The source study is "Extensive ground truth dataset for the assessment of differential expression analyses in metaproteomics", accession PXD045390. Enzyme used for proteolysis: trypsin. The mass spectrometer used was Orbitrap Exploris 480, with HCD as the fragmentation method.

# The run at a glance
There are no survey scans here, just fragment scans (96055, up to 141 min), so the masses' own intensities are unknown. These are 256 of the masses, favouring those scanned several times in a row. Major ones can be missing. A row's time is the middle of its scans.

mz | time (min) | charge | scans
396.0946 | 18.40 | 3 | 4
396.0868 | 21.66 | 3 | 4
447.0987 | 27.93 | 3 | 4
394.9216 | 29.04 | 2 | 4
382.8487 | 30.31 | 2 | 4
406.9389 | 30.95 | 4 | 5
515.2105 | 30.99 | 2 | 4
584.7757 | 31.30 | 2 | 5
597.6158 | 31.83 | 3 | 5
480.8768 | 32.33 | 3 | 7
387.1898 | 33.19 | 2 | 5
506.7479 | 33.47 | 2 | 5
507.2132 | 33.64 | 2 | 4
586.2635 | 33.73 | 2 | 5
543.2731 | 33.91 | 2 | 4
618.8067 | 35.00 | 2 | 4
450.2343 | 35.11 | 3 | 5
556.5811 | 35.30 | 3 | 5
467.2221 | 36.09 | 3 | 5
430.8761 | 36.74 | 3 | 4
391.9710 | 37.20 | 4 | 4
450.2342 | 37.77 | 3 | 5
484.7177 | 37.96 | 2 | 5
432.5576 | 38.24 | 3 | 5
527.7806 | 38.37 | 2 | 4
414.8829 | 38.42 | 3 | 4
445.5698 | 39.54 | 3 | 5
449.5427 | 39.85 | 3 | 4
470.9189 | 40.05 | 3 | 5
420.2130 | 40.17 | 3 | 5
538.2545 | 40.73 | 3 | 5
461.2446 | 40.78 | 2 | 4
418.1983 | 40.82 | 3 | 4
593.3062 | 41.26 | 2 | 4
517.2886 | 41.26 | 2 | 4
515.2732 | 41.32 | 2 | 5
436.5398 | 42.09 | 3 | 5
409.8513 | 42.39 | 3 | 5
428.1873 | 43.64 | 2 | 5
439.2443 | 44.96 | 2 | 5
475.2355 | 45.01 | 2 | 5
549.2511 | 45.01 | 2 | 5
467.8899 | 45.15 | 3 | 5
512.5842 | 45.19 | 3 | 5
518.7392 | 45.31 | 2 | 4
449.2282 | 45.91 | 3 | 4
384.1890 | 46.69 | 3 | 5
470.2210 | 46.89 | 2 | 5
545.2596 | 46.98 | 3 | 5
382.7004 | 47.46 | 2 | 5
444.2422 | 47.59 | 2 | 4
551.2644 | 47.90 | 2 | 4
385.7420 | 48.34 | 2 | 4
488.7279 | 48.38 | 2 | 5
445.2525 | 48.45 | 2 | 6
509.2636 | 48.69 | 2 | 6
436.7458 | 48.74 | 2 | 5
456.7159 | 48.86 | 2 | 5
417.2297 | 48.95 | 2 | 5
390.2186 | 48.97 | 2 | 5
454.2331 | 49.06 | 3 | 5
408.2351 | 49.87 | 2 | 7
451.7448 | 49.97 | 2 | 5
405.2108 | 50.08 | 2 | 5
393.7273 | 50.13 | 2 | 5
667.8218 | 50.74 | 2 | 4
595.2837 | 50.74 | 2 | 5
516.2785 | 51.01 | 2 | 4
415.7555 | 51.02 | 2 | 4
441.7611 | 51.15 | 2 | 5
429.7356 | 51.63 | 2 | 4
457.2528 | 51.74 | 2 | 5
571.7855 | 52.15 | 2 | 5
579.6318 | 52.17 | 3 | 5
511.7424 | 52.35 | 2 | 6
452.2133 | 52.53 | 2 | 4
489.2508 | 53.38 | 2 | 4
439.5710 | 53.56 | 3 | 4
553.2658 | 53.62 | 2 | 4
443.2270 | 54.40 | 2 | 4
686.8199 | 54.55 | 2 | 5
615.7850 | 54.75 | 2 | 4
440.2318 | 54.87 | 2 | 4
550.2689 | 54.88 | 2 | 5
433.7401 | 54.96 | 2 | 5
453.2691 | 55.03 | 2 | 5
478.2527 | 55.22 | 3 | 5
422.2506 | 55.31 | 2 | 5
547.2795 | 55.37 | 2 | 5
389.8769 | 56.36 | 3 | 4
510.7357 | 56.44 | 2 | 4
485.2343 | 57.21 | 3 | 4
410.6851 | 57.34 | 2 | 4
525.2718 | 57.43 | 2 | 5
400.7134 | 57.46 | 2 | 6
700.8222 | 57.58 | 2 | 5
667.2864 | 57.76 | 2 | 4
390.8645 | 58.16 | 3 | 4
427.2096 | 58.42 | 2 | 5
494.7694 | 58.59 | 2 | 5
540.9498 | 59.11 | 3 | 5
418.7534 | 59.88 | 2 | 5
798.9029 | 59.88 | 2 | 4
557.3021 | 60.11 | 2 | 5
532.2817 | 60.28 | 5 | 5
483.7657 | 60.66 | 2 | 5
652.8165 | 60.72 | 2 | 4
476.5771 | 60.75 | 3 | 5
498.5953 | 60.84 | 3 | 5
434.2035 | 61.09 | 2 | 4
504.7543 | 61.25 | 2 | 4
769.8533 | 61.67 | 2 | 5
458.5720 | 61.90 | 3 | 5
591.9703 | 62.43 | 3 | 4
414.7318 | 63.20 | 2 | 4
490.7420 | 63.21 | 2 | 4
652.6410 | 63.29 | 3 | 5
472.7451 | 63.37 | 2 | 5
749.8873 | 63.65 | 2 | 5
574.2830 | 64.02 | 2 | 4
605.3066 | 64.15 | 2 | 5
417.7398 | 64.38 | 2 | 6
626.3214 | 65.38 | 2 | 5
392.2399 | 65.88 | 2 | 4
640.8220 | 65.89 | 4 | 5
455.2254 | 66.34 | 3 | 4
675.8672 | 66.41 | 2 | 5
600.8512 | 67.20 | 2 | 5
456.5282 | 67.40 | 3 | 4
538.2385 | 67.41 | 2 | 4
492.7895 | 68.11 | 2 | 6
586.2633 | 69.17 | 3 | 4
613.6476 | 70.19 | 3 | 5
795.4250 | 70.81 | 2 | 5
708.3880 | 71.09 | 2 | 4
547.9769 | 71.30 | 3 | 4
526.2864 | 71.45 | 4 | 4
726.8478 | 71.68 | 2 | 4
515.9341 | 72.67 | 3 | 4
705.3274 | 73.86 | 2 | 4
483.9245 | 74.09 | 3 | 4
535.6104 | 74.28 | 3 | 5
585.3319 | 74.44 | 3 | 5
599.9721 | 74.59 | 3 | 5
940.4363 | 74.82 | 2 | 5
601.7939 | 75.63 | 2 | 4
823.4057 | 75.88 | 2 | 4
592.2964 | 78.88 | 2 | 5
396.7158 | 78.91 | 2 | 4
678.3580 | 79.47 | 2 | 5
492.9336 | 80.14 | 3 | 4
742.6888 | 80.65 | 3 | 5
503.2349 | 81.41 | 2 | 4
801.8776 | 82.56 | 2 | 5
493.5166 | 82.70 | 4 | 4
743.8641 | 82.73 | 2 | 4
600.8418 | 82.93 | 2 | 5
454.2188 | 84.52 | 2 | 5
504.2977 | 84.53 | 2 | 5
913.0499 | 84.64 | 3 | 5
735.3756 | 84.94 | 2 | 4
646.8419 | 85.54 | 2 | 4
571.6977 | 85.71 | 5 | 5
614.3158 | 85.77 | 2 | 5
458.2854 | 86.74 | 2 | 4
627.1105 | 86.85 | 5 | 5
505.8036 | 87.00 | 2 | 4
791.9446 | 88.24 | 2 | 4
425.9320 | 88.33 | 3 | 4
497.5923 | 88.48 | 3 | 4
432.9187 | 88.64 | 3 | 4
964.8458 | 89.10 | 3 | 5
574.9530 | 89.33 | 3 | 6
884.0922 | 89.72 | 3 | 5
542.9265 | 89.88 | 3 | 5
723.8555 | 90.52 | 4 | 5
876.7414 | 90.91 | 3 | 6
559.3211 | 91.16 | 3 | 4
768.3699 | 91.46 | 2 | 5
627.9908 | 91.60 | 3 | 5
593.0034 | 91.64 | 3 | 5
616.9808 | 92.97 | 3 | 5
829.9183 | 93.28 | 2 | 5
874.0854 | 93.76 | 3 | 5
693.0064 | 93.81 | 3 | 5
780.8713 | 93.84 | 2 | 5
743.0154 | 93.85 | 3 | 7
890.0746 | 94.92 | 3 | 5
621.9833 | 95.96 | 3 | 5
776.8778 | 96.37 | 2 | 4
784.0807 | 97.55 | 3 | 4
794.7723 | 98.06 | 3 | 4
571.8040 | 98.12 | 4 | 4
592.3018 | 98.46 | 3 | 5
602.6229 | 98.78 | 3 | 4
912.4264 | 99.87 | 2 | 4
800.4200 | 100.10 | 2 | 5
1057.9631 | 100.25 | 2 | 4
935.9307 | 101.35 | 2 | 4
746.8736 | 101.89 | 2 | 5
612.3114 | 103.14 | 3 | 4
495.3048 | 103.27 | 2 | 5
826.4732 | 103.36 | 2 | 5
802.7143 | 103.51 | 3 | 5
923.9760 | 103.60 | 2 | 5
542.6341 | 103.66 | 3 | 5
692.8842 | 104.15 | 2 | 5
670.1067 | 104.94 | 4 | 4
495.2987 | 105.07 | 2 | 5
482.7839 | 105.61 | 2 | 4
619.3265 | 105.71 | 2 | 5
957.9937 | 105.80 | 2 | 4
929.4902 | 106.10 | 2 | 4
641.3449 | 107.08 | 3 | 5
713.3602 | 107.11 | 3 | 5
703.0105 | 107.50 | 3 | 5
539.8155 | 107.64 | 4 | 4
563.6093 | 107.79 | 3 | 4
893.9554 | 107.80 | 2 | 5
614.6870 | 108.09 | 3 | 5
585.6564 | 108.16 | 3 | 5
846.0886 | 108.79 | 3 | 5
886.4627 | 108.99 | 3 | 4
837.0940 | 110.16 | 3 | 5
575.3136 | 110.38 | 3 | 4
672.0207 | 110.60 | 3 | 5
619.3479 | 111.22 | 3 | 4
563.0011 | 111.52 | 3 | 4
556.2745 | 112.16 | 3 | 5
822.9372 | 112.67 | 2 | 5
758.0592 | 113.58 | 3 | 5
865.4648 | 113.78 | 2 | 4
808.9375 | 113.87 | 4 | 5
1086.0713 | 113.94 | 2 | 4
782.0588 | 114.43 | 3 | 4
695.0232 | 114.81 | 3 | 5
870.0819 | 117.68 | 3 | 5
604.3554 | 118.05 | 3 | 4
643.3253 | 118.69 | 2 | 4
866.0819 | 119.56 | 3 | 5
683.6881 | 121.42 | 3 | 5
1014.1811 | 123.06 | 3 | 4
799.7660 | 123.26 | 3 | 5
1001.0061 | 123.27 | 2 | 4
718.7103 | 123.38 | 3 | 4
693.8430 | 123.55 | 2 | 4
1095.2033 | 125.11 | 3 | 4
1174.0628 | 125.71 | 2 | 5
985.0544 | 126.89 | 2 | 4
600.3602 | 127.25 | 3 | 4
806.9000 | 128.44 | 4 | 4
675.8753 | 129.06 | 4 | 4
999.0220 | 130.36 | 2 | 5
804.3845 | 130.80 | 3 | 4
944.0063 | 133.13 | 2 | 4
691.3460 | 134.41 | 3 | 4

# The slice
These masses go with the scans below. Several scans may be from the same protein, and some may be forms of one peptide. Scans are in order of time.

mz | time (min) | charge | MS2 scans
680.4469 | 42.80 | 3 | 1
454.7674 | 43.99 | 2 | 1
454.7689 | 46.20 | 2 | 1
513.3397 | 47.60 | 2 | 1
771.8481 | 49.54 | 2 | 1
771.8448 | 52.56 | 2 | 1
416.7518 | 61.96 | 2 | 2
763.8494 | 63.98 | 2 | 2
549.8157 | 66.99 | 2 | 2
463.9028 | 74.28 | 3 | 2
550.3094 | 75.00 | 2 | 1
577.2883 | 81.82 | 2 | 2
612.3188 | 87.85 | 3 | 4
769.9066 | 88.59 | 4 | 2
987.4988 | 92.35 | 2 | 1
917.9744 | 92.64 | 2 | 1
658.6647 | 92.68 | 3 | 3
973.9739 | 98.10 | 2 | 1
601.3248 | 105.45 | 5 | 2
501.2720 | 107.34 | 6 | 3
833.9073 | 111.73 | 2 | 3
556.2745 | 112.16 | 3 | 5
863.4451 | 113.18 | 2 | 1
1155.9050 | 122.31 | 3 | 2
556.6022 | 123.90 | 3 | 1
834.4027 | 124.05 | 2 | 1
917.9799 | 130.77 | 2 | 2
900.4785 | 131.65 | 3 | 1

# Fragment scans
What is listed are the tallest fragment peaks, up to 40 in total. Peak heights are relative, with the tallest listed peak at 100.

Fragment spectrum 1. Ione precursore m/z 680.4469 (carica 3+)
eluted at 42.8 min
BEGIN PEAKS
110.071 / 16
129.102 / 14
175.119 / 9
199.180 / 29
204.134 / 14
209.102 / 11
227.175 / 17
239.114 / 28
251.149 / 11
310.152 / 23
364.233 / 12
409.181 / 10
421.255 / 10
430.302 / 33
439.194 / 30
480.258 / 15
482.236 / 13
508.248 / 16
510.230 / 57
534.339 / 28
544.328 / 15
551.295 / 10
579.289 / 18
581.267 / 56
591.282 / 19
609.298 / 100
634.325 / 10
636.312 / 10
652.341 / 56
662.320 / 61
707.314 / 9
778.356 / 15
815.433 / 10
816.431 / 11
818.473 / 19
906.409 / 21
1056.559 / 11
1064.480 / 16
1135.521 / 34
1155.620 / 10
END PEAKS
Peak identities: nothing assigned
Match: unidentified
Several fragments fit a peptide of similar m/z: IIASAQAQM[+15.9949]QER/2 at m/z 681.34, with 175.12 y1, 227.18 b2, 707.31 y5, 778.36 y6, 906.41 y7, 1064.48 y9, 1135.52 y10

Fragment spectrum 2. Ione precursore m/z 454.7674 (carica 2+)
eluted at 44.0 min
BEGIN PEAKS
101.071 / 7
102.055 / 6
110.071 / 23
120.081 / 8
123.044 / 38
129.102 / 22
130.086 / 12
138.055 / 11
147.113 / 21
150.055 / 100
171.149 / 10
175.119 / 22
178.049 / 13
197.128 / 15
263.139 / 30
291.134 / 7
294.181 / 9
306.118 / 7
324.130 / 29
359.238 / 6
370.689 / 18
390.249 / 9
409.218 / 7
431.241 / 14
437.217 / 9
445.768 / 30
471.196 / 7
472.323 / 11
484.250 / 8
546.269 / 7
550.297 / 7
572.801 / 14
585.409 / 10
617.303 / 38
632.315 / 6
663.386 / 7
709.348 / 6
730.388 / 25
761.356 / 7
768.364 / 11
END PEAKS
Peak identities: 110.07 imm(H), 175.12 y1, 306.12 b3-H2O, 324.13 b3, 359.24 y3, 409.22 a4, 437.22 b4, 445.77 p-H2O++, 472.32 y4, 550.30 b5, 585.41 y5, 663.39 b6
Match: HDALLLAR (confidence 99%)
Source protein: Probable DNA-binding protein (TT_C1169, Q72IG3, Thermus thermophilus)

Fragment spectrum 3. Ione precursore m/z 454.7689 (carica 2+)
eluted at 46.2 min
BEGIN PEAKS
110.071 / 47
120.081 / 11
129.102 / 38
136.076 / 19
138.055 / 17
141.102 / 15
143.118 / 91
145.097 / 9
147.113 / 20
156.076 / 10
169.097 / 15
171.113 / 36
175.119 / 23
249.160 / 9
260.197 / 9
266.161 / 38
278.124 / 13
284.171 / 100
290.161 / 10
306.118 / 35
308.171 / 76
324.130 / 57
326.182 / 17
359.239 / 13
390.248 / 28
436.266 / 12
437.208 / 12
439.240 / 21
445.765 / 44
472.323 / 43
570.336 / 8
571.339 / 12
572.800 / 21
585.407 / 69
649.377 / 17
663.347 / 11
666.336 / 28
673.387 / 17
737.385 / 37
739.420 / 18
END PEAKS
The same precursor as scan 2, but 2 min later. Shared peaks include scan 2's b3, y1, y3, y4 and y5.
Peak identities: 110.07 imm(H), 175.12 y1, 306.12 b3-H2O, 324.13 b3, 359.24 y3, 445.77 p-H2O++, 472.32 y4, 585.41 y5
Match: HDALLLAR (confidence 99%)
Source protein: Probable DNA-binding protein (TT_C1169, Q72IG3, Thermus thermophilus)

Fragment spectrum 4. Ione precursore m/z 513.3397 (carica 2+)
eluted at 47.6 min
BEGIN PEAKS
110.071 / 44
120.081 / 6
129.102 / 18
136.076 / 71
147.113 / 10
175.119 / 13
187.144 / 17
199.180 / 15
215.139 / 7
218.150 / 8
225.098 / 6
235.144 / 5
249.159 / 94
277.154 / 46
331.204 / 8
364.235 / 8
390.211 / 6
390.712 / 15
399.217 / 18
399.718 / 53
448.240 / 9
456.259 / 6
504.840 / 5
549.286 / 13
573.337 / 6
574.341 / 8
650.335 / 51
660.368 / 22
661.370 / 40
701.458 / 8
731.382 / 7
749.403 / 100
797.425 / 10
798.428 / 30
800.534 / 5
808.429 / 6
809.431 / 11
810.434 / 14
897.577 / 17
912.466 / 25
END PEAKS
Peak identities: 129.10 y1-H2O, 147.11 y1, 701.46 y7, 800.53 y8, 897.58 y9
Match: KPVLIVAGTK (confidence 90%)
Source protein: Lipopolysaccharide core galacturonosyltransferase RgtC (rgtC, Q1MJ94, Rhizobium johnstonii)
Likely interfering peptide: LYVTTTEAK/2 at m/z 513.28, with 218.15 y2, 277.15 b2, 448.24 y4, 549.29 y5, 650.34 y6, 749.40 y7, 912.47 y8

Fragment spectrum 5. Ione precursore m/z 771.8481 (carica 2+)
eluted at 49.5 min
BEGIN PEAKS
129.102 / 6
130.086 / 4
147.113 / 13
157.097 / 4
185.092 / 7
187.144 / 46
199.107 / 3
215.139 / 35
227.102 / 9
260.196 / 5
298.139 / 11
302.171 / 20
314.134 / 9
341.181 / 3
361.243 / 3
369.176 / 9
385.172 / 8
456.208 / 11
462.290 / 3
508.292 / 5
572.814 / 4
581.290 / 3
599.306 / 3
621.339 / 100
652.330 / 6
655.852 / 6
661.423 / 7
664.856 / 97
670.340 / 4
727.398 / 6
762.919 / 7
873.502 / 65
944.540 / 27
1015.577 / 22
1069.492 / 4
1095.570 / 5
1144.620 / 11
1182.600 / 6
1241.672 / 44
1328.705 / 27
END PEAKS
Peak identities: 129.10 y1-H2O, 130.09 y1-NH3, 147.11 y1, 185.09 b2-H2O, 314.13 b3-H2O, 385.17 b4-H2O, 456.21 b5-H2O, 1069.49 y9
Match: TTEAAEETLTDSM[+15.9949]K (confidence 60%); alternatively another sequence or form (confidence 40%)
Source protein: GguC protein (RL3614, Q1MD74, Rhizobium johnstonii), if the peptide is right
Likely interfering peptide: TISPEAAPDKATTIK/2 at m/z 771.92, with 215.14 b2, 260.20 y2, 302.17 b3, 361.24 y3, 462.29 y4, 599.31 b6, 661.42 y6, 670.34 b7, 873.50 y8, 944.54 y9, 1015.58 y10, 1144.62 y11, 1182.60 b12, 1241.67 y12, 1328.71 y13

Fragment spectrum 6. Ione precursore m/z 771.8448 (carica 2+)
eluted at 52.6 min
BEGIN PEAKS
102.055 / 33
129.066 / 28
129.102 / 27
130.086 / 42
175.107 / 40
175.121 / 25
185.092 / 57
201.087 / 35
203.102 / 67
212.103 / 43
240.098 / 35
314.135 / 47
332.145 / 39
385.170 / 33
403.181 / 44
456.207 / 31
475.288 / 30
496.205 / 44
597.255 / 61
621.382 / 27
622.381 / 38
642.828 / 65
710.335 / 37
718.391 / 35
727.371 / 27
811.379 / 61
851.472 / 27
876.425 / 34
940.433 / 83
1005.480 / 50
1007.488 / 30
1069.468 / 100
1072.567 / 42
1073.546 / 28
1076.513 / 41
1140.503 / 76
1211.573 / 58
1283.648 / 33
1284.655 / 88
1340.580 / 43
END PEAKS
Peak identities: 102.06 imm(E), 129.10 y1-H2O, 130.09 y1-NH3, 175.11 a2, 185.09 b2-H2O, 201.09 internal-EA, 203.10 b2, 314.14 b3-H2O, 332.15 b3, 385.17 b4-H2O, 403.18 b4, 456.21 b5-H2O, 496.21 y4, 597.26 y5, 710.34 y6, 811.38 y7, 876.43 y8-CH4SO, 940.43 y8, 1069.47 y9, 1076.51 y10-CH4SO, 1140.50 y10, 1340.58 y12
Match: TTEAAEETLTDSM[+15.9949]K (confidence 99%)
Source protein: GguC protein (RL3614, Q1MD74, Rhizobium johnstonii)

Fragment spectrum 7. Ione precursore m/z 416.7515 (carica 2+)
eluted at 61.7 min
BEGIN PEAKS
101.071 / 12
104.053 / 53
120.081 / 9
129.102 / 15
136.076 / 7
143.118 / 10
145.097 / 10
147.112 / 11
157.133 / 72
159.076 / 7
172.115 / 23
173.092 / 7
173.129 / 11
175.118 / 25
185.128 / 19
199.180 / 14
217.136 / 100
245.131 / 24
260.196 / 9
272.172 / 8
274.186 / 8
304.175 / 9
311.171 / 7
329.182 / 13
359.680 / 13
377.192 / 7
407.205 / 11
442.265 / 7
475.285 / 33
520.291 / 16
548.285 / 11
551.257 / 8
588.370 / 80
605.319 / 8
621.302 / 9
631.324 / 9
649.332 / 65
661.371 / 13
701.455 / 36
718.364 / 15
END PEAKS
Peak identities: 101.07 imm(Q), 104.05 imm(M), 129.10 y1-H2O, 147.11 y1, 217.14 a2, 245.13 b2, 260.20 y2, 311.17 internal-ISQ-H2O, 329.18 internal-ISQ, 442.27 internal-LISQ, 475.29 y4, 588.37 y5, 701.46 y6
Match: MLISQIK (confidence 95%)
Source protein: GguC protein (RL3614, Q1MD74, Rhizobium johnstonii)

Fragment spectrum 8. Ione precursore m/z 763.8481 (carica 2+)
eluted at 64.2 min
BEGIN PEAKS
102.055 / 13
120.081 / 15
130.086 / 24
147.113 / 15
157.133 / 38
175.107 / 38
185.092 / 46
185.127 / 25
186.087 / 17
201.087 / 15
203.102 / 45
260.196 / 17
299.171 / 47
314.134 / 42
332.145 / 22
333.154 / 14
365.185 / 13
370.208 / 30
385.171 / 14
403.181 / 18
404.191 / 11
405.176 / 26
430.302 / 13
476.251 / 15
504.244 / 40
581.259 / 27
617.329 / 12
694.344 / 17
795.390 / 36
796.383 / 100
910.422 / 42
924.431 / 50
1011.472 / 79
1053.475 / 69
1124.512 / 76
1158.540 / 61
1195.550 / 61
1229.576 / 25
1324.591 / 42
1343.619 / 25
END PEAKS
Compared with scan 6, this peptide measures about 15.99 Da lighter. Shared peaks include that scan's b2, b3 and b4. Moved by the same mass: scan 6's y5 to 581.26, y6 to 694.34, y7 to 795.39, y8 to 924.43, y9 to 1053.48.
Peak identities: 102.06 imm(E), 130.09 y1-NH3, 147.11 y1, 175.11 a2, 185.09 b2-H2O, 201.09 internal-EA, 203.10 b2, 314.13 b3-H2O, 332.15 b3, 365.19 y3, 385.17 b4-H2O, 403.18 b4, 581.26 y5, 694.34 y6, 795.39 y7, 924.43 y8, 1053.48 y9, 1124.51 y10, 1195.55 y11, 1324.59 y12
Match: TTEAAEETLTDSMK (confidence 99%)
Source protein: GguC protein (RL3614, Q1MD74, Rhizobium johnstonii)
Likely interfering peptide: AINAFTNPSTNSYK/2 at m/z 764.38, with 185.13 b2, 299.17 b3, 370.21 b4, 796.38 y7, 910.42 y8, 1011.47 y9, 1158.54 y10, 1229.58 y11, 1343.62 y12

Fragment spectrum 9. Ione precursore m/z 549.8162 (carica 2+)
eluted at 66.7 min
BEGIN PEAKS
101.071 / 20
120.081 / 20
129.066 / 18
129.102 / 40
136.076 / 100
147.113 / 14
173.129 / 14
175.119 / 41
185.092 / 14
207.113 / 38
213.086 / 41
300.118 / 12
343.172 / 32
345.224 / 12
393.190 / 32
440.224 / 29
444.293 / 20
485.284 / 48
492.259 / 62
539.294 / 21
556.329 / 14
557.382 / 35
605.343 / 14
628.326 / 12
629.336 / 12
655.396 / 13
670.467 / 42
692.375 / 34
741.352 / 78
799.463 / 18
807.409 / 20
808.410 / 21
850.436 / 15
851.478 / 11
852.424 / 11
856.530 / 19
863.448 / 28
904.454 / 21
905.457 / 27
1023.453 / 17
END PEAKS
Peak identities: 101.07 a2, 129.07 b2, 175.12 y1, 345.22 y3, 444.29 y4, 557.38 y5, 670.47 y6, 808.41 b9-NH3, 856.53 y8
Match: GANGEIIVAVR (confidence 99%)
Source protein: GguC protein (RL3614, Q1MD74, Rhizobium johnstonii)
Likely interfering peptide: RGEPVSDPDSIVSMR/3 at m/z 548.94, with 343.17 b3, 393.19 y3, 440.22 b4, 492.26 y4, 539.29 b5, 605.34 y5, 692.38 y6, 741.35 b7, 807.41 y7, 904.45 y8

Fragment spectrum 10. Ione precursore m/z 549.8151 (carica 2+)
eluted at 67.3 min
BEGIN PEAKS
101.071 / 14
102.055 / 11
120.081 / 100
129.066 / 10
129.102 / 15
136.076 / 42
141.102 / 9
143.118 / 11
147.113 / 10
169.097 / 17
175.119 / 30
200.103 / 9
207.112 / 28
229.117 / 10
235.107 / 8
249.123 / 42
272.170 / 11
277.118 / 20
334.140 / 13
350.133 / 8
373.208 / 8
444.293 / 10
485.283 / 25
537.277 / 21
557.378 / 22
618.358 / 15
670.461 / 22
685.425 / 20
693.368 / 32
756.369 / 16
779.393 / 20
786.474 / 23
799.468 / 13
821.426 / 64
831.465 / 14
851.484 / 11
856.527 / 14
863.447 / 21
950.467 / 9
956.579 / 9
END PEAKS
Same precursor as scan 9. The peaks in common include scan 9's b2, y1, y4, y5, y6 and y8.
Peak identities: 101.07 a2, 102.06 imm(E), 129.07 b2, 175.12 y1, 444.29 y4, 557.38 y5, 670.46 y6, 856.53 y8
Match: GANGEIIVAVR (confidence 99%)
Source protein: GguC protein (RL3614, Q1MD74, Rhizobium johnstonii)
Likely interfering peptide: FEGAGVSFGAR/2 at m/z 549.27, with 277.12 b2, 334.14 b3, 537.28 y5, 693.37 y7, 821.43 y9, 950.47 y10

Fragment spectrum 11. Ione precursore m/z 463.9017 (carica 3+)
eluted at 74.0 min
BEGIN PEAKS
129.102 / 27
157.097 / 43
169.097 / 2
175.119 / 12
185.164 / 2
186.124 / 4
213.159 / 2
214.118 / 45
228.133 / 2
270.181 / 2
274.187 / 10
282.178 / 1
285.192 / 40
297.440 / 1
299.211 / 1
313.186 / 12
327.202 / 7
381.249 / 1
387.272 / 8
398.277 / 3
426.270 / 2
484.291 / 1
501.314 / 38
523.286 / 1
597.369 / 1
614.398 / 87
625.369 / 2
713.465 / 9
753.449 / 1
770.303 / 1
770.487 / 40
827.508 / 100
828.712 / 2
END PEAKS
Peak identities: nothing assigned
Match: no reliable match
Several fragments fit a peptide of similar m/z: VGGVLNIVR/2 at m/z 463.79, with 157.10 b2, 175.12 y1, 214.12 b3, 274.19 y2, 313.19 b4, 387.27 y3, 426.27 b5, 501.31 y4, 614.40 y5, 713.47 y6, 770.49 y7, 827.51 y8

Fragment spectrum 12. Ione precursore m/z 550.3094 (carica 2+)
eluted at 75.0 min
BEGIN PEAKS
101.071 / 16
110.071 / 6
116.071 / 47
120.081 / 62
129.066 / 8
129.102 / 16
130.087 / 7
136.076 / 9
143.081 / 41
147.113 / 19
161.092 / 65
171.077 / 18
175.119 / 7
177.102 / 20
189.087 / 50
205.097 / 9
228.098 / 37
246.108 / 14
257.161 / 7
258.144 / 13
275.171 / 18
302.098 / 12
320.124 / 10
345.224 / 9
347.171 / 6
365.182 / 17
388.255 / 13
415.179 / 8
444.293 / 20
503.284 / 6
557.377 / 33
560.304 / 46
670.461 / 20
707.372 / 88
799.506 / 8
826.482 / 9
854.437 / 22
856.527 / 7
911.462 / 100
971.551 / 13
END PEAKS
Relative to scan 9, this peptide measures about 0.99 Da heavier. Recurring here: scan 9's b2, y1, y3, y4, y5, y6 and y8.
Peak identities: 101.07 a2, 129.07 b2, 175.12 y1, 257.16 y2-NH3, 345.22 y3, 444.29 y4, 557.38 y5, 670.46 y6, 799.51 y7, 856.53 y8, 971.55 y9
Match: GAN[+0.9840]GEIIVAVR (confidence 99%)
Source protein: GguC protein (RL3614, Q1MD74, Rhizobium johnstonii)

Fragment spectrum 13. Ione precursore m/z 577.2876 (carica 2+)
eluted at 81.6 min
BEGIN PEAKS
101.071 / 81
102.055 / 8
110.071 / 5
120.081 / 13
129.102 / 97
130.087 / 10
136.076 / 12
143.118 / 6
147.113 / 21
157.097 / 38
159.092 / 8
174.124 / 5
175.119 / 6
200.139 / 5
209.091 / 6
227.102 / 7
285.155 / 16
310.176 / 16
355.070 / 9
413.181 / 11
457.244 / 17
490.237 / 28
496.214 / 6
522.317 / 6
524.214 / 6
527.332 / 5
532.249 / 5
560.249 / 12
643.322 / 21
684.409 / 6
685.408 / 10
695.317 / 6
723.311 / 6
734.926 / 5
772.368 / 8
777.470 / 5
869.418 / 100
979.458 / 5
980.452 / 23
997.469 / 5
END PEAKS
Peak identities: 101.07 imm(Q), 102.06 imm(E), 120.08 imm(F), 129.10 a2, 130.09 y1-NH3, 136.08 imm(Y), 147.11 y1, 157.10 b2, 159.09 imm(W), 209.09 internal-PE-H2O, 227.10 internal-PE, 285.16 b3, 310.18 y2, 413.18 internal-PEW, 457.24 y3, 490.24 y7-H2O++, 560.25 internal-PEWF, 643.32 y4, 723.31 internal-PEWFY, 772.37 y5, 869.42 y6, 979.46 y7-H2O, 980.45 y7-NH3, 997.47 y7
Match: GVQPEWFYK (confidence 99%)
Source protein: GguC protein (RL3614, Q1MD74, Rhizobium johnstonii)

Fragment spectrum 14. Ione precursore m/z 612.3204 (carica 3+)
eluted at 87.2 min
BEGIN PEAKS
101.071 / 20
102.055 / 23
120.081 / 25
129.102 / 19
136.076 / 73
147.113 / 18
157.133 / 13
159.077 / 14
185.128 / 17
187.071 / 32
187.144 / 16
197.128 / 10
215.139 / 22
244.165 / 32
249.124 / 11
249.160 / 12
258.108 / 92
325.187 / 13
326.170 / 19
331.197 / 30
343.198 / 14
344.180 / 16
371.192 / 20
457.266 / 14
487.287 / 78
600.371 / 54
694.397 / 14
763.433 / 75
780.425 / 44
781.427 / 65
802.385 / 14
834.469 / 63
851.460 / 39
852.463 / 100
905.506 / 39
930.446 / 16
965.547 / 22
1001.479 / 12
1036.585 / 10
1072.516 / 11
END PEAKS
Peak identities: 101.07 imm(Q), 102.06 imm(E), 129.10 y1-H2O, 136.08 imm(Y), 147.11 y1, 187.14 a2, 197.13 b2-H2O, 215.14 b2, 244.17 y2, 326.17 b3-H2O, 331.20 y3, 344.18 b3, 457.27 b4, 487.29 y5, 600.37 y6, 763.43 y7, 802.39 b7, 834.47 y8, 905.51 y9, 930.45 b8, 1001.48 b9, 1072.52 b10
Match: LTELSEEQAAYIGVSPK (confidence 99%)
Source protein: Adenosylhomocysteinase (ahcY, Q1MNC6, Rhizobium johnstonii)
Likely interfering peptide: ADALASTANFLK/2 at m/z 611.33, with 187.07 b2, 258.11 b3, 371.19 b4, 780.43 y7, 851.46 y8

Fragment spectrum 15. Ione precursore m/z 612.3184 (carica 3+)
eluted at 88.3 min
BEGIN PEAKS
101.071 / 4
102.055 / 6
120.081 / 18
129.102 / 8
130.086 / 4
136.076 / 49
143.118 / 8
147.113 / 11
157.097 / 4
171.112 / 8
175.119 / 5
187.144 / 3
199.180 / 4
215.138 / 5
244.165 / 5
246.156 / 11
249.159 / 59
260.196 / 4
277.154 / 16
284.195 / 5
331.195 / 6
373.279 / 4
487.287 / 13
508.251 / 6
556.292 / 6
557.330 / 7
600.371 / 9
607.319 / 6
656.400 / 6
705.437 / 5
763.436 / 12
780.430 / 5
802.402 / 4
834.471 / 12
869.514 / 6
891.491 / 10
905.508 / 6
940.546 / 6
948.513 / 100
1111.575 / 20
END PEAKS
The same precursor as scan 14. Recurring here: that scan's y1, y2, y3, y5, y6, y7, y8 and y9.
Peak identities: 101.07 imm(Q), 102.06 imm(E), 129.10 y1-H2O, 130.09 y1-NH3, 136.08 imm(Y), 147.11 y1, 157.10 y3-H2O++, 187.14 a2, 215.14 b2, 244.17 y2, 331.20 y3, 487.29 y5, 600.37 y6, 763.44 y7, 802.40 y15-NH3++, 834.47 y8, 905.51 y9
Match: LTELSEEQAAYIGVSPK (confidence 99%)
Source protein: Adenosylhomocysteinase (ahcY, Q1MNC6, Rhizobium johnstonii)
Likely interfering peptide: LYGGENAFLLK/2 at m/z 612.83, with 260.20 y2, 277.15 b2, 373.28 y3, 891.49 y8, 948.51 y9, 1111.58 y10

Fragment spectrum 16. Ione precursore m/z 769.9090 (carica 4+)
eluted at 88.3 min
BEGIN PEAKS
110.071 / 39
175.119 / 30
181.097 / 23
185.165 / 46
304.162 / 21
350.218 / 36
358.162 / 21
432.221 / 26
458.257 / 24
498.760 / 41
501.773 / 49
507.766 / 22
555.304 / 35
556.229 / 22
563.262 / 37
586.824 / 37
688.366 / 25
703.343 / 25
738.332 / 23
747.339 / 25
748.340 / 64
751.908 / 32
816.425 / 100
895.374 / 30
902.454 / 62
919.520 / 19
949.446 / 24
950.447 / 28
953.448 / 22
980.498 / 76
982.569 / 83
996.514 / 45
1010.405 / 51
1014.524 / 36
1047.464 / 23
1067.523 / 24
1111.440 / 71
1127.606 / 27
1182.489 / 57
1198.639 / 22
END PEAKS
Peak identities: nothing assigned
Match: none found
Several fragments fit a peptide of similar m/z: IPSAVGYQPTLATDM[+15.9949]GQMQER/3 at m/z 770.37, with 175.12 y1, 304.16 y2, 432.22 y3, 563.26 y4, 688.37 b7, 748.34 y6, 816.43 b8, 895.37 y7, 1010.41 y8, 1014.52 b10, 1127.61 b11, 1182.49 y10, 1198.64 b12

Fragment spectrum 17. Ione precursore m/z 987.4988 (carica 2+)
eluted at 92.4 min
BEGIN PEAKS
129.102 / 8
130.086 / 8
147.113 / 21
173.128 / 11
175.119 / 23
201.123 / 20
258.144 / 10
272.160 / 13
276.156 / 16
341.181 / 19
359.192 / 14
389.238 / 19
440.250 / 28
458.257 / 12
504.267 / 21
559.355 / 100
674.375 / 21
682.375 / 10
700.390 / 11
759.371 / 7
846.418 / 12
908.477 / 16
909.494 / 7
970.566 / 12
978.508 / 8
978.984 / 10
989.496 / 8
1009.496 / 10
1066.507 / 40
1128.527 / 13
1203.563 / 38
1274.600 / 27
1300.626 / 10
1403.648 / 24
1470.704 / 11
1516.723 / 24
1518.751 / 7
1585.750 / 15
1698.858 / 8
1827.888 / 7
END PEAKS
Peak identities: 129.10 y1-H2O, 130.09 y1-NH3, 147.11 y1, 173.13 a2, 201.12 b2, 258.14 y2-H2O, 272.16 b3, 276.16 y2, 341.18 b4-H2O, 359.19 b4, 389.24 y3, 440.25 b5-H2O, 458.26 b5, 504.27 y4, 674.38 y6, 682.38 b7-H2O, 700.39 b7, 846.42 y8, 908.48 b9, 978.98 p-NH3++, 1009.50 y9, 1066.51 y10, 1203.56 y11, 1274.60 y12, 1300.63 b13, 1403.65 y13, 1470.70 b15, 1516.72 y14, 1585.75 b16, 1698.86 b17, 1827.89 b18
Match: SLASVIEAHGYGDAVDLEK (confidence 99%)
Source protein: GguC protein (RL3614, Q1MD74, Rhizobium johnstonii)

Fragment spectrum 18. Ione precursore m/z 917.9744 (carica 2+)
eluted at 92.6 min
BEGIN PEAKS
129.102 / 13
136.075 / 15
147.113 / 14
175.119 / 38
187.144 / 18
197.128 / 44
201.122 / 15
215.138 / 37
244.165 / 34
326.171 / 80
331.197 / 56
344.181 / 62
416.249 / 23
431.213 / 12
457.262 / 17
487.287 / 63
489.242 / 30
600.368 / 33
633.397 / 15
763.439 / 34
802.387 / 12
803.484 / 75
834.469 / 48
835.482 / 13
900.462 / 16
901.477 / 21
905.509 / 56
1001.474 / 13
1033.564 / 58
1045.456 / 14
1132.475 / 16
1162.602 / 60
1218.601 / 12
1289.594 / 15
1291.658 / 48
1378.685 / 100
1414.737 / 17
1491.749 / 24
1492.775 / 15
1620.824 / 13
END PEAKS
Same neutral mass as scan 15, at another charge, but 4 min later. Shared peaks include that scan's y1, y2, y3, y5, y6, y7, y8 and y9.
Peak identities: 129.10 y1-H2O, 136.08 imm(Y), 147.11 y1, 187.14 a2, 197.13 b2-H2O, 201.12 internal-LS, 215.14 b2, 244.17 y2, 326.17 b3-H2O, 331.20 y3, 344.18 b3, 431.21 internal-TELS, 457.26 b4, 487.29 y5, 600.37 y6, 763.44 y7, 802.39 b7, 834.47 y8, 905.51 y9, 1001.47 b9, 1033.56 y10, 1162.60 y11, 1291.66 y12, 1378.69 y13, 1491.75 y14, 1620.82 y15
Match: LTELSEEQAAYIGVSPK (confidence 99%)
Source protein: Adenosylhomocysteinase (ahcY, Q1MNC6, Rhizobium johnstonii)

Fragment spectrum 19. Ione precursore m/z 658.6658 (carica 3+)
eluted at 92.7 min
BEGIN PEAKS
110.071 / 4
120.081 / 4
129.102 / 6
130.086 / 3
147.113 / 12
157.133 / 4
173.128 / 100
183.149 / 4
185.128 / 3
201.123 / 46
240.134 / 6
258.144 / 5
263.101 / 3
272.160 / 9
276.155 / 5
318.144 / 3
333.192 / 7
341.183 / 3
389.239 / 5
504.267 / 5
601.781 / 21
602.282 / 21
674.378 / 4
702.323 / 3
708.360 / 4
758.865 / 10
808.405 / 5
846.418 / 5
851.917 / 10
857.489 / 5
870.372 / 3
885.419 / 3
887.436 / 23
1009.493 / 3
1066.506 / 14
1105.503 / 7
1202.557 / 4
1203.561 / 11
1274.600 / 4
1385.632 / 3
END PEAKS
Same neutral mass as scan 17, in a different charge state and at about the same time. Recurring here: that scan's y3, y4, y6, y8, y9, y10, y11 and y12.
Peak identities: 110.07 imm(H), 129.10 y1-H2O, 130.09 y1-NH3, 147.11 y1, 157.13 internal-LA-CO, 173.13 a2, 185.13 internal-LA, 201.12 b2, 258.14 y2-H2O, 272.16 b3, 276.16 y2, 341.18 b4-H2O, 389.24 y3, 504.27 y4, 602.28 y11++, 674.38 y6, 702.32 y13++, 758.87 y14++, 808.41 y15++, 846.42 y8, 851.92 y16++, 887.44 y17++, 1009.49 y9, 1066.51 y10, 1203.56 y11, 1274.60 y12, 1385.63 y13-H2O
Match: SLASVIEAHGYGDAVDLEK (confidence 99%)
Source protein: GguC protein (RL3614, Q1MD74, Rhizobium johnstonii)

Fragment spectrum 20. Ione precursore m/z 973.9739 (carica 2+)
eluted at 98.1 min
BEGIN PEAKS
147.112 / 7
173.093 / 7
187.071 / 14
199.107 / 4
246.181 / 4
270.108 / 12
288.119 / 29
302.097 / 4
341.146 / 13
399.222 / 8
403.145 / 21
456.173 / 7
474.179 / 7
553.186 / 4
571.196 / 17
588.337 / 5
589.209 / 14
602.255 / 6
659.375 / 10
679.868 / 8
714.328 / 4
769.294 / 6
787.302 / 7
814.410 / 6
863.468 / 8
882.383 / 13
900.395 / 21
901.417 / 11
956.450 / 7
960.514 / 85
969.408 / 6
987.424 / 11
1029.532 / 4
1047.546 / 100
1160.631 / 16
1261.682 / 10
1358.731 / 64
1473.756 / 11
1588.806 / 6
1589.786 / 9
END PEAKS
Peak identities: 147.11 y1, 173.09 internal-TA, 187.07 b2, 199.11 internal-PT, 246.18 y2, 270.11 b3-H2O, 288.12 b3, 302.10 internal-ADD, 341.15 b4-H2O, 399.22 internal-PTIS, 403.15 internal-TADD, 456.17 b5-H2O, 474.18 b5, 571.20 b6-H2O, 588.34 y5, 589.21 b6, 602.26 internal-PGFAND, 659.38 y6, 679.87 y13++, 769.29 b8-H2O, 787.30 b8, 863.47 y8, 882.38 b9-H2O, 900.40 b9, 960.51 y9, 969.41 b10-H2O, 987.42 b10, 1029.53 y10-H2O, 1047.55 y10, 1160.63 y11, 1261.68 y12, 1358.73 y13, 1473.76 y14
Match: GETADDPTISPGFANDLVK (confidence 99%)
Source protein: Lipopolysaccharide core galacturonosyltransferase RgtC (rgtC, Q1MJ94, Rhizobium johnstonii)

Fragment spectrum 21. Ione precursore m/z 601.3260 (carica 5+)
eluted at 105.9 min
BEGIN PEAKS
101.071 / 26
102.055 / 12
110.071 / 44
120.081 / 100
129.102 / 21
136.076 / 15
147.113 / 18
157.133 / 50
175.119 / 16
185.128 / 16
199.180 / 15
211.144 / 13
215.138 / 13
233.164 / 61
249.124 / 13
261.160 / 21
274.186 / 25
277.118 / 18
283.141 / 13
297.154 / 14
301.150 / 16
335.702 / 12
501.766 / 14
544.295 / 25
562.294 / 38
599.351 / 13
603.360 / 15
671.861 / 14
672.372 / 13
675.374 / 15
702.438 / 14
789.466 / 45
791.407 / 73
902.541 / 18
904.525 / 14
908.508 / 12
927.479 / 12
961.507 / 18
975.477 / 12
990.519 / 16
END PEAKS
Peak identities: 110.07 imm(H), 120.08 imm(F), 175.12 y1, 233.16 a2, 261.16 b2, 562.29 y6, 671.86 y14++, 675.37 y7
Match: FLPPITHPDAAHLHLTGTGLTHLGSAATR (confidence 60%); alternatively another sequence or form (confidence 40%)
Source protein: GguC protein (RL3614, Q1MD74, Rhizobium johnstonii), if the peptide is right

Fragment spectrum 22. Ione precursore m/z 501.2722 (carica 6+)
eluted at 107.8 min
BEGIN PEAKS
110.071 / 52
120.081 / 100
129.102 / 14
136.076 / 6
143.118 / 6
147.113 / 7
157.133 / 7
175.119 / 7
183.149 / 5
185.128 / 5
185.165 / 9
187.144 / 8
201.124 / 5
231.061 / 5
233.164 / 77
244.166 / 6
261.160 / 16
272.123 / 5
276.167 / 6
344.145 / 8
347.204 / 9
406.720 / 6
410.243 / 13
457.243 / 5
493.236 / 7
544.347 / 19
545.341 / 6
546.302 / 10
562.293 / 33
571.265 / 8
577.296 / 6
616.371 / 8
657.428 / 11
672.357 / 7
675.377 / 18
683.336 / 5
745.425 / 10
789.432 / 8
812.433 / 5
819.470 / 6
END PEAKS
Peak identities: 110.07 imm(H), 120.08 imm(F), 175.12 y1, 233.16 a2, 261.16 b2, 276.17 y2, 347.20 y3, 406.72 y8++, 457.24 y9++, 546.30 internal-PPITH, 562.29 y6, 675.38 y7, 812.43 y8
Match: FLPPITHPDAAHLHLTGTGLTHLGSAATR (confidence 90%)
Source protein: GguC protein (RL3614, Q1MD74, Rhizobium johnstonii)

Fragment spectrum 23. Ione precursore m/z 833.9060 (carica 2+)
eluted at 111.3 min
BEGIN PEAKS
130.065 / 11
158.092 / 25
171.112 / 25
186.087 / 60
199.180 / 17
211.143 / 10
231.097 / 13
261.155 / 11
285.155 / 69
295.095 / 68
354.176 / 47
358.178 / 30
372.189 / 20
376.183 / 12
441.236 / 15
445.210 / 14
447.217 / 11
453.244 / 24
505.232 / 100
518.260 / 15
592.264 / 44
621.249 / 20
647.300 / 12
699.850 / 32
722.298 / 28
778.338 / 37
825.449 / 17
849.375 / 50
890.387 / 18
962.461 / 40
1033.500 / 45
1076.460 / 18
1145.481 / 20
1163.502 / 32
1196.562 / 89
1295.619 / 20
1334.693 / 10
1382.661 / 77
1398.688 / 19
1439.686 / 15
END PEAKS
Peak identities: 158.09 a2, 171.11 internal-AV, 186.09 b2, 261.16 y3, 285.16 b3, 354.18 b4-H2O, 372.19 b4, 376.18 y4, 445.21 internal-LAME, 447.22 y5, 453.24 b5-H2O, 518.26 y6, 647.30 y7, 778.34 y8, 849.38 y9, 962.46 y10, 1033.50 y11, 1196.56 y12, 1295.62 y13, 1382.66 y14
Match: NAVSVYALAMEAADGGK (confidence 99%)
Source protein: GguC protein (RL3614, Q1MD74, Rhizobium johnstonii)
Likely interfering peptide: TPTYGSDPAWSPLM[+15.9949]E/2 at m/z 834.37, with 295.10 y2, 505.23 y4, 592.26 y5, 722.30 b7, 890.39 b9, 1163.50 b11

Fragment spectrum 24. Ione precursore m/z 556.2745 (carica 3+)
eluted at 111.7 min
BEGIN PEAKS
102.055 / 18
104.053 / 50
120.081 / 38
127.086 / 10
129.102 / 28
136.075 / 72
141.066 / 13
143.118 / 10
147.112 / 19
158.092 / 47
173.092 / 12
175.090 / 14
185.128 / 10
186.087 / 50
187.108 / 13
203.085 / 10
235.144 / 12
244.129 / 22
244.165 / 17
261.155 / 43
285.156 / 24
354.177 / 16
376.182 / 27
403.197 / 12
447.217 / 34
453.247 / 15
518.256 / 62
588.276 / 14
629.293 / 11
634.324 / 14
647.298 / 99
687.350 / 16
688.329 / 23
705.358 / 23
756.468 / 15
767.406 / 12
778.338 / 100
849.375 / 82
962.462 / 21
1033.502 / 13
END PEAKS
Same neutral mass as scan 23, at another charge and at about the same time. Shared peaks include scan 23's y4, y5, y6, y7, y8, y9, y10 and y11.
Peak identities: 102.06 imm(E), 104.05 imm(M), 129.10 y1-H2O, 136.08 imm(Y), 147.11 y1, 158.09 a2, 175.09 internal-AM-CO, 185.13 internal-AL, 186.09 b2, 187.11 y2-NH3, 203.09 internal-AM, 244.13 y3-NH3, 261.16 y3, 285.16 b3, 354.18 b4-H2O, 376.18 y4, 447.22 y5, 453.25 b5-H2O, 518.26 y6, 629.29 y7-H2O, 634.32 b6, 647.30 y7, 687.35 b7-H2O, 688.33 b7-NH3, 705.36 b7, 778.34 y8, 849.38 y9, 962.46 y10, 1033.50 y11
Match: NAVSVYALAMEAADGGK (confidence 99%)
Source protein: GguC protein (RL3614, Q1MD74, Rhizobium johnstonii)

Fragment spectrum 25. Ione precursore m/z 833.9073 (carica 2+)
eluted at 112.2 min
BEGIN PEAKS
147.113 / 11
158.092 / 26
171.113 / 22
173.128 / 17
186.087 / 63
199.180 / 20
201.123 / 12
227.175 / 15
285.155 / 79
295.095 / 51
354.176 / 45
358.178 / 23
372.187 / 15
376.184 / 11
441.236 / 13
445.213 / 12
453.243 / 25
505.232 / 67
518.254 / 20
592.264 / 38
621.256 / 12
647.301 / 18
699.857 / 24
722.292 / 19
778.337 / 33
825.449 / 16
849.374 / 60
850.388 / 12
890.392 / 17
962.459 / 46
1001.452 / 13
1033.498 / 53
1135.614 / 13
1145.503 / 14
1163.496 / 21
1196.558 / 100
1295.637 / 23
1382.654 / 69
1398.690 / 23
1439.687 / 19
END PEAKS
Same neutral mass as scan 24, in a different charge state and at about the same time. Shared peaks include that scan's y1, y4, y6, y7, y8, y9, y10 and y11.
Peak identities: 147.11 y1, 158.09 a2, 171.11 internal-AV, 186.09 b2, 285.16 b3, 354.18 b4-H2O, 372.19 b4, 376.18 y4, 445.21 internal-LAME, 453.24 b5-H2O, 518.25 y6, 647.30 y7, 778.34 y8, 849.37 y9, 962.46 y10, 1033.50 y11, 1196.56 y12, 1295.64 y13, 1382.65 y14
Match: NAVSVYALAMEAADGGK (confidence 99%)
Source protein: GguC protein (RL3614, Q1MD74, Rhizobium johnstonii)
Likely interfering peptide: TPTYGSDPAWSPLM[+15.9949]E/2 at m/z 834.36, with 295.10 y2, 505.23 y4, 592.26 y5, 890.39 b9, 1163.50 b11

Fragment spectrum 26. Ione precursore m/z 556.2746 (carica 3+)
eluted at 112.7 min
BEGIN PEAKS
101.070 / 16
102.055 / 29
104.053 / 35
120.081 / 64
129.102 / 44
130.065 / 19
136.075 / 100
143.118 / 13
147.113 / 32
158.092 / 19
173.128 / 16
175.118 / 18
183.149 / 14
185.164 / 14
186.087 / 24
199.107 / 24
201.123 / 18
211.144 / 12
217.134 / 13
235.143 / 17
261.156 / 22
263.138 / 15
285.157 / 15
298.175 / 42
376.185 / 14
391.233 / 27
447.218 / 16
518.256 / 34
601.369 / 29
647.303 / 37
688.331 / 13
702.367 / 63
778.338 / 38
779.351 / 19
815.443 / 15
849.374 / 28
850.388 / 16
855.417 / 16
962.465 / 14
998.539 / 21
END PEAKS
Same precursor as scan 24. Recurring here: scan 24's y3, y4, y5, y6, y7, y8, y9 and y10.
Peak identities: 102.06 imm(E), 104.05 imm(M), 129.10 y1-H2O, 136.08 imm(Y), 147.11 y1, 158.09 a2, 186.09 b2, 235.14 internal-VY-CO, 261.16 y3, 263.14 internal-VY, 285.16 b3, 376.19 y4, 447.22 y5, 518.26 y6, 647.30 y7, 688.33 b7-NH3, 778.34 y8, 849.37 y9, 962.47 y10
Match: NAVSVYALAMEAADGGK (confidence 99%)
Source protein: GguC protein (RL3614, Q1MD74, Rhizobium johnstonii)

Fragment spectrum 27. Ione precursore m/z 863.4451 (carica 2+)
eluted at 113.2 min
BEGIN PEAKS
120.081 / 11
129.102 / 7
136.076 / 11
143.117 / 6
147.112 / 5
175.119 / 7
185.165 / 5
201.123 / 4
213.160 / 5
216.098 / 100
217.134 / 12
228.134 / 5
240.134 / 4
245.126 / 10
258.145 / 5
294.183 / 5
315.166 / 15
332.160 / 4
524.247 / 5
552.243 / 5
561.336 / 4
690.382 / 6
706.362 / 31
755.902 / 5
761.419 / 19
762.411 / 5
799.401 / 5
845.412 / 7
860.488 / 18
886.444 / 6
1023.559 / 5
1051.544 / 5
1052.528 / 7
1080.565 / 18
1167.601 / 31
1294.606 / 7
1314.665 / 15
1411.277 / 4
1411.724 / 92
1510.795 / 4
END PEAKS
Peak identities: 120.08 imm(F), 136.08 imm(Y), 175.12 y1, 216.10 b2, 315.17 b3, 332.16 internal-PFS, 552.24 internal-PFSGY, 561.34 y5, 690.38 y6, 706.36 y13++, 755.90 y14++, 761.42 y7, 860.49 y8, 1023.56 y9, 1080.57 y10, 1167.60 y11, 1314.67 y12, 1411.72 y13, 1510.80 y14
Match: TNVPFSGYVAELTATR (confidence 99%)
Source protein: Lipopolysaccharide core galacturonosyltransferase RgtC (rgtC, Q1MJ94, Rhizobium johnstonii)

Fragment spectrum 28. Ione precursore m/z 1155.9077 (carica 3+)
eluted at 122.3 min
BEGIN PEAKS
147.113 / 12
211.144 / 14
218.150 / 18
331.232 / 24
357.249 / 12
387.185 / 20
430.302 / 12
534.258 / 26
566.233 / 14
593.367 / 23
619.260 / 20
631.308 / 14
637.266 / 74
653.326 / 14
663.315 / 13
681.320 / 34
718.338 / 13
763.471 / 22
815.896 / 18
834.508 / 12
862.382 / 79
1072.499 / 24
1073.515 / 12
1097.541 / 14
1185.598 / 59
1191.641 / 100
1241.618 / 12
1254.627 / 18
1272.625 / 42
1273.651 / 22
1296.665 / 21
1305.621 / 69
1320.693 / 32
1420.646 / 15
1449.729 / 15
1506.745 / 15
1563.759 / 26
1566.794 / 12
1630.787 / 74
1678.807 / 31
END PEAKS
Peak identities: 147.11 y1, 211.14 internal-PL, 218.15 y2, 331.23 y3, 430.30 y4, 566.23 b7, 593.37 y5, 619.26 b8-H2O, 631.31 internal-PSFALD, 637.27 b8, 763.47 y7, 834.51 y8, 862.38 b11, 1072.50 b13, 1073.52 b24++, 1097.54 y21++, 1185.60 b14, 1191.64 y11, 1254.63 b15-H2O, 1272.63 b15, 1320.69 y12, 1449.73 y13, 1506.75 y14, 1563.76 y15, 1678.81 y16
Match: GN[+0.9840]GHGAAAPGAPLISPSFALDGGEEPEMAGIYVIAK (confidence 90%)
Source protein: GguC protein (RL3614, Q1MD74, Rhizobium johnstonii)

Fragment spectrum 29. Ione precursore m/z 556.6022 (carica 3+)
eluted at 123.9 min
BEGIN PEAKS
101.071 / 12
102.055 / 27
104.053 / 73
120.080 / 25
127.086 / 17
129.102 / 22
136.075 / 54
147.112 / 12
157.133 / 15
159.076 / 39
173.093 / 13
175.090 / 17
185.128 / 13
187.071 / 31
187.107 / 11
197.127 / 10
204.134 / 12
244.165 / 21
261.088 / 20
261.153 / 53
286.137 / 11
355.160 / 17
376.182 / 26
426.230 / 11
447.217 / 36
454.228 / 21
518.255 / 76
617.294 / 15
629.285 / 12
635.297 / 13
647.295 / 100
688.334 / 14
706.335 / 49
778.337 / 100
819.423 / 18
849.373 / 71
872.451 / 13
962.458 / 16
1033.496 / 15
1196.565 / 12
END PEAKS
Relative to scan 26, this peptide measures about 0.98 Da heavier. Recurring here: that scan's y3, y4, y5, y6, y7, y8, y9 and y10. Shifted by that mass: that scan's b2 to 187.07, b3 to 286.14.
Peak identities: 102.06 imm(E), 104.05 imm(M), 129.10 y1-H2O, 136.08 imm(Y), 147.11 y1, 157.13 internal-AL-CO, 159.08 a2, 185.13 internal-AL, 187.07 b2, 187.11 y2-NH3, 204.13 y2, 261.09 internal-ME, 261.15 y3, 286.14 b3, 355.16 b4-H2O, 376.18 y4, 447.22 y5, 454.23 b5-H2O, 518.26 y6, 617.29 b6-H2O, 629.29 y7-H2O, 635.30 b6, 647.30 y7, 688.33 b7-H2O, 706.34 b7, 778.34 y8, 819.42 b8, 849.37 y9, 872.45 b9-H2O, 962.46 y10, 1033.50 y11, 1196.57 y12
Match: N[+0.9840]AVSVYALAMEAADGGK (confidence 99%)
Source protein: GguC protein (RL3614, Q1MD74, Rhizobium johnstonii)

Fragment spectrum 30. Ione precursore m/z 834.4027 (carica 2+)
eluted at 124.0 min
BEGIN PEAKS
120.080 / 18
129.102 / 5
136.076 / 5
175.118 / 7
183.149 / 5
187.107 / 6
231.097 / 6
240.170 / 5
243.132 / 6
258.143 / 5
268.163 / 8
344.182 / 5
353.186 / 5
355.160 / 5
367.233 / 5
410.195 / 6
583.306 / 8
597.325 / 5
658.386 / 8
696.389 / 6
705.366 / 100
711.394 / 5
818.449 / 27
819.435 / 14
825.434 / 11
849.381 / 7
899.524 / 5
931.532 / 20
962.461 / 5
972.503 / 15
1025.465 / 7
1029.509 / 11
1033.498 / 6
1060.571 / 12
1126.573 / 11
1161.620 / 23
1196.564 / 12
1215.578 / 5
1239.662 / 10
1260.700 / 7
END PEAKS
Same neutral mass as scan 29, in a different charge state and at about the same time. Shared peaks include that scan's b8, y9, y10, y11 and y12.
Peak identities: 129.10 y1-H2O, 136.08 imm(Y), 187.11 y2-NH3, 258.14 a3, 355.16 b4-H2O, 819.44 b8, 849.38 y9, 962.46 y10, 1033.50 y11, 1196.56 y12
Match: N[+0.9840]AVSVYALAMEAADGGK (confidence 80%); alternatively another sequence or form (confidence 20%)
Source protein: GguC protein (RL3614, Q1MD74, Rhizobium johnstonii), if the peptide is right

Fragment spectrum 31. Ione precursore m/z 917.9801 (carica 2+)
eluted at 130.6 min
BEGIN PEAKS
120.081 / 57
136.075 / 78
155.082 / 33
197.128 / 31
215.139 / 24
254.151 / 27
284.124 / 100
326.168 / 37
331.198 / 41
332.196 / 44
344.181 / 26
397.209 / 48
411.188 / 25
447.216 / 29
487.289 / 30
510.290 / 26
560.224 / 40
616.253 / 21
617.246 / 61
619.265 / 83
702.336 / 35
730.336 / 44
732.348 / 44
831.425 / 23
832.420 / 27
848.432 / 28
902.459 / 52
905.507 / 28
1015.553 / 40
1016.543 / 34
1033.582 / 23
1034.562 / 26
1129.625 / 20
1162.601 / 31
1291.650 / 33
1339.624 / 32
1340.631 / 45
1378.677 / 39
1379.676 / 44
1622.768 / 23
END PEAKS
The same neutral mass as scan 14, at another charge, but 43 min later. Shared peaks include that scan's b2, b3, y3, y5 and y9.
Peak identities: 136.08 imm(Y), 197.13 b2-H2O, 215.14 b2, 326.17 b3-H2O, 331.20 y3, 344.18 b3, 487.29 y5, 905.51 y9, 1015.55 y10-H2O, 1016.54 y10-NH3, 1033.58 y10, 1162.60 y11, 1291.65 y12, 1378.68 y13, 1379.68 y13 iso1
Match: LTELSEEQAAYIGVSPK (confidence 99%)
Source protein: Adenosylhomocysteinase (ahcY, Q1MNC6, Rhizobium johnstonii)

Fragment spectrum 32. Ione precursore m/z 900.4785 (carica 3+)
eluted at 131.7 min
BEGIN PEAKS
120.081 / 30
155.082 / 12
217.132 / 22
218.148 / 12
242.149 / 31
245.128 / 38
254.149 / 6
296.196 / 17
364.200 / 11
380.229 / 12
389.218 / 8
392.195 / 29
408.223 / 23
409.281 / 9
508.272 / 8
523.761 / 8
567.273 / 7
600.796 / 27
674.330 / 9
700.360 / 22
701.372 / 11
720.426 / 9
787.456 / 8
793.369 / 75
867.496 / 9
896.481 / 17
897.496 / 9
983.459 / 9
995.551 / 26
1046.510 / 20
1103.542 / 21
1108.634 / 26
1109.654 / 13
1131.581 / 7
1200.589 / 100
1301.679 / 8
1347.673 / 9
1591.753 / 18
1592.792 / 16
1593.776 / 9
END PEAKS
Peak identities: 120.08 imm(F), 155.08 internal-PG, 217.13 internal-FP-CO, 218.15 y2, 242.15 b2, 245.13 internal-FP, 254.15 internal-PGV, 296.20 internal-VPV, 389.22 b3, 392.20 internal-PFF, 408.22 internal-PGPGV, 409.28 internal-PVVI, 508.27 internal-PDVPV, 523.76 y10++, 567.27 y5, 600.80 y12++, 674.33 y13++, 700.36 b6, 793.37 y7, 896.48 b8, 995.55 b9, 1046.51 y10, 1103.54 y11, 1108.63 b10, 1200.59 y12, 1347.67 y13, 1591.75 y15
Match: LQFPDVPVVIPFFPGPGVPEYADAK (confidence 99%)
Source protein: Lipopolysaccharide core galacturonosyltransferase RgtC (rgtC, Q1MJ94, Rhizobium johnstonii)

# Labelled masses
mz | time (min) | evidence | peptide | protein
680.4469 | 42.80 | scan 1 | unknown | -
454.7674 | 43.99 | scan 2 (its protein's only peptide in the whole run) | HDALLLAR | Probable DNA-binding protein (Q72IG3) (rests on one peptide)
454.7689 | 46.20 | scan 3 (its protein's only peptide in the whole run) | HDALLLAR | Probable DNA-binding protein (Q72IG3) (rests on one peptide)
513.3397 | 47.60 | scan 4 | KPVLIVAGTK | rgtC
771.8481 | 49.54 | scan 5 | TTEAAEETLTDSM[+15.9949]K (uncertain) | GguC protein (Q1MD74), if the peptide is right
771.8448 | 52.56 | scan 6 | TTEAAEETLTDSM[+15.9949]K | GguC protein (Q1MD74)
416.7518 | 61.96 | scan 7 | MLISQIK | GguC protein (Q1MD74)
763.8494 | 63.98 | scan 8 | TTEAAEETLTDSMK | GguC protein (Q1MD74)
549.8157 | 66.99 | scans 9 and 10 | GANGEIIVAVR | GguC protein (Q1MD74)
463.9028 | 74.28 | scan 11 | unknown | -
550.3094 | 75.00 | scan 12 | GAN[+0.9840]GEIIVAVR | GguC protein (Q1MD74)
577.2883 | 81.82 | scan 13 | GVQPEWFYK | GguC protein (Q1MD74)
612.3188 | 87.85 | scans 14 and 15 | LTELSEEQAAYIGVSPK | ahcY
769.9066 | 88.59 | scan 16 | unknown | -
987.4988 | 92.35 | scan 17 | SLASVIEAHGYGDAVDLEK | GguC protein (Q1MD74)
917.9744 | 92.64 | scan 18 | LTELSEEQAAYIGVSPK | ahcY
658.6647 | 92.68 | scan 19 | SLASVIEAHGYGDAVDLEK | GguC protein (Q1MD74)
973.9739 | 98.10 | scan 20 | GETADDPTISPGFANDLVK | rgtC
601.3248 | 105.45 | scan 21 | FLPPITHPDAAHLHLTGTGLTHLGSAATR (uncertain) | GguC protein (Q1MD74), if the peptide is right
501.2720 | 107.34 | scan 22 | FLPPITHPDAAHLHLTGTGLTHLGSAATR | GguC protein (Q1MD74)
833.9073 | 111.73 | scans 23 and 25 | NAVSVYALAMEAADGGK | GguC protein (Q1MD74)
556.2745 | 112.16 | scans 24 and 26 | NAVSVYALAMEAADGGK | GguC protein (Q1MD74)
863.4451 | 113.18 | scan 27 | TNVPFSGYVAELTATR | rgtC
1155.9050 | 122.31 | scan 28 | GN[+0.9840]GHGAAAPGAPLISPSFALDGGEEPEMAGIYVIAK | GguC protein (Q1MD74)
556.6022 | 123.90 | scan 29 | N[+0.9840]AVSVYALAMEAADGGK | GguC protein (Q1MD74)
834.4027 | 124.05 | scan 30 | N[+0.9840]AVSVYALAMEAADGGK (uncertain) | GguC protein (Q1MD74), if the peptide is right
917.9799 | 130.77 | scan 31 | LTELSEEQAAYIGVSPK | ahcY
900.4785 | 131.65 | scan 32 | LQFPDVPVVIPFFPGPGVPEYADAK | rgtC

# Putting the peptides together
- Scans 4, 20, 27 and 32: 4 peptides of Lipopolysaccharide core galacturonosyltransferase RgtC (rgtC, Q1MJ94, Rhizobium johnstonii). These scans cover residues 377-402, 410-434 and 443-461 of its 497 residues.
- Scans 6, 7, 8, 9, 10, 12, 13, 17, 19, 22, 23, 24, 25, 26, 28 and 29: 8 peptides of GguC protein (RL3614, Q1MD74, Rhizobium johnstonii). These scans cover residues 1-18, 29-64, 71-99, 106-119 and 136-180 of its 331 residues. Scans 5, 21 and 30 may belong here too.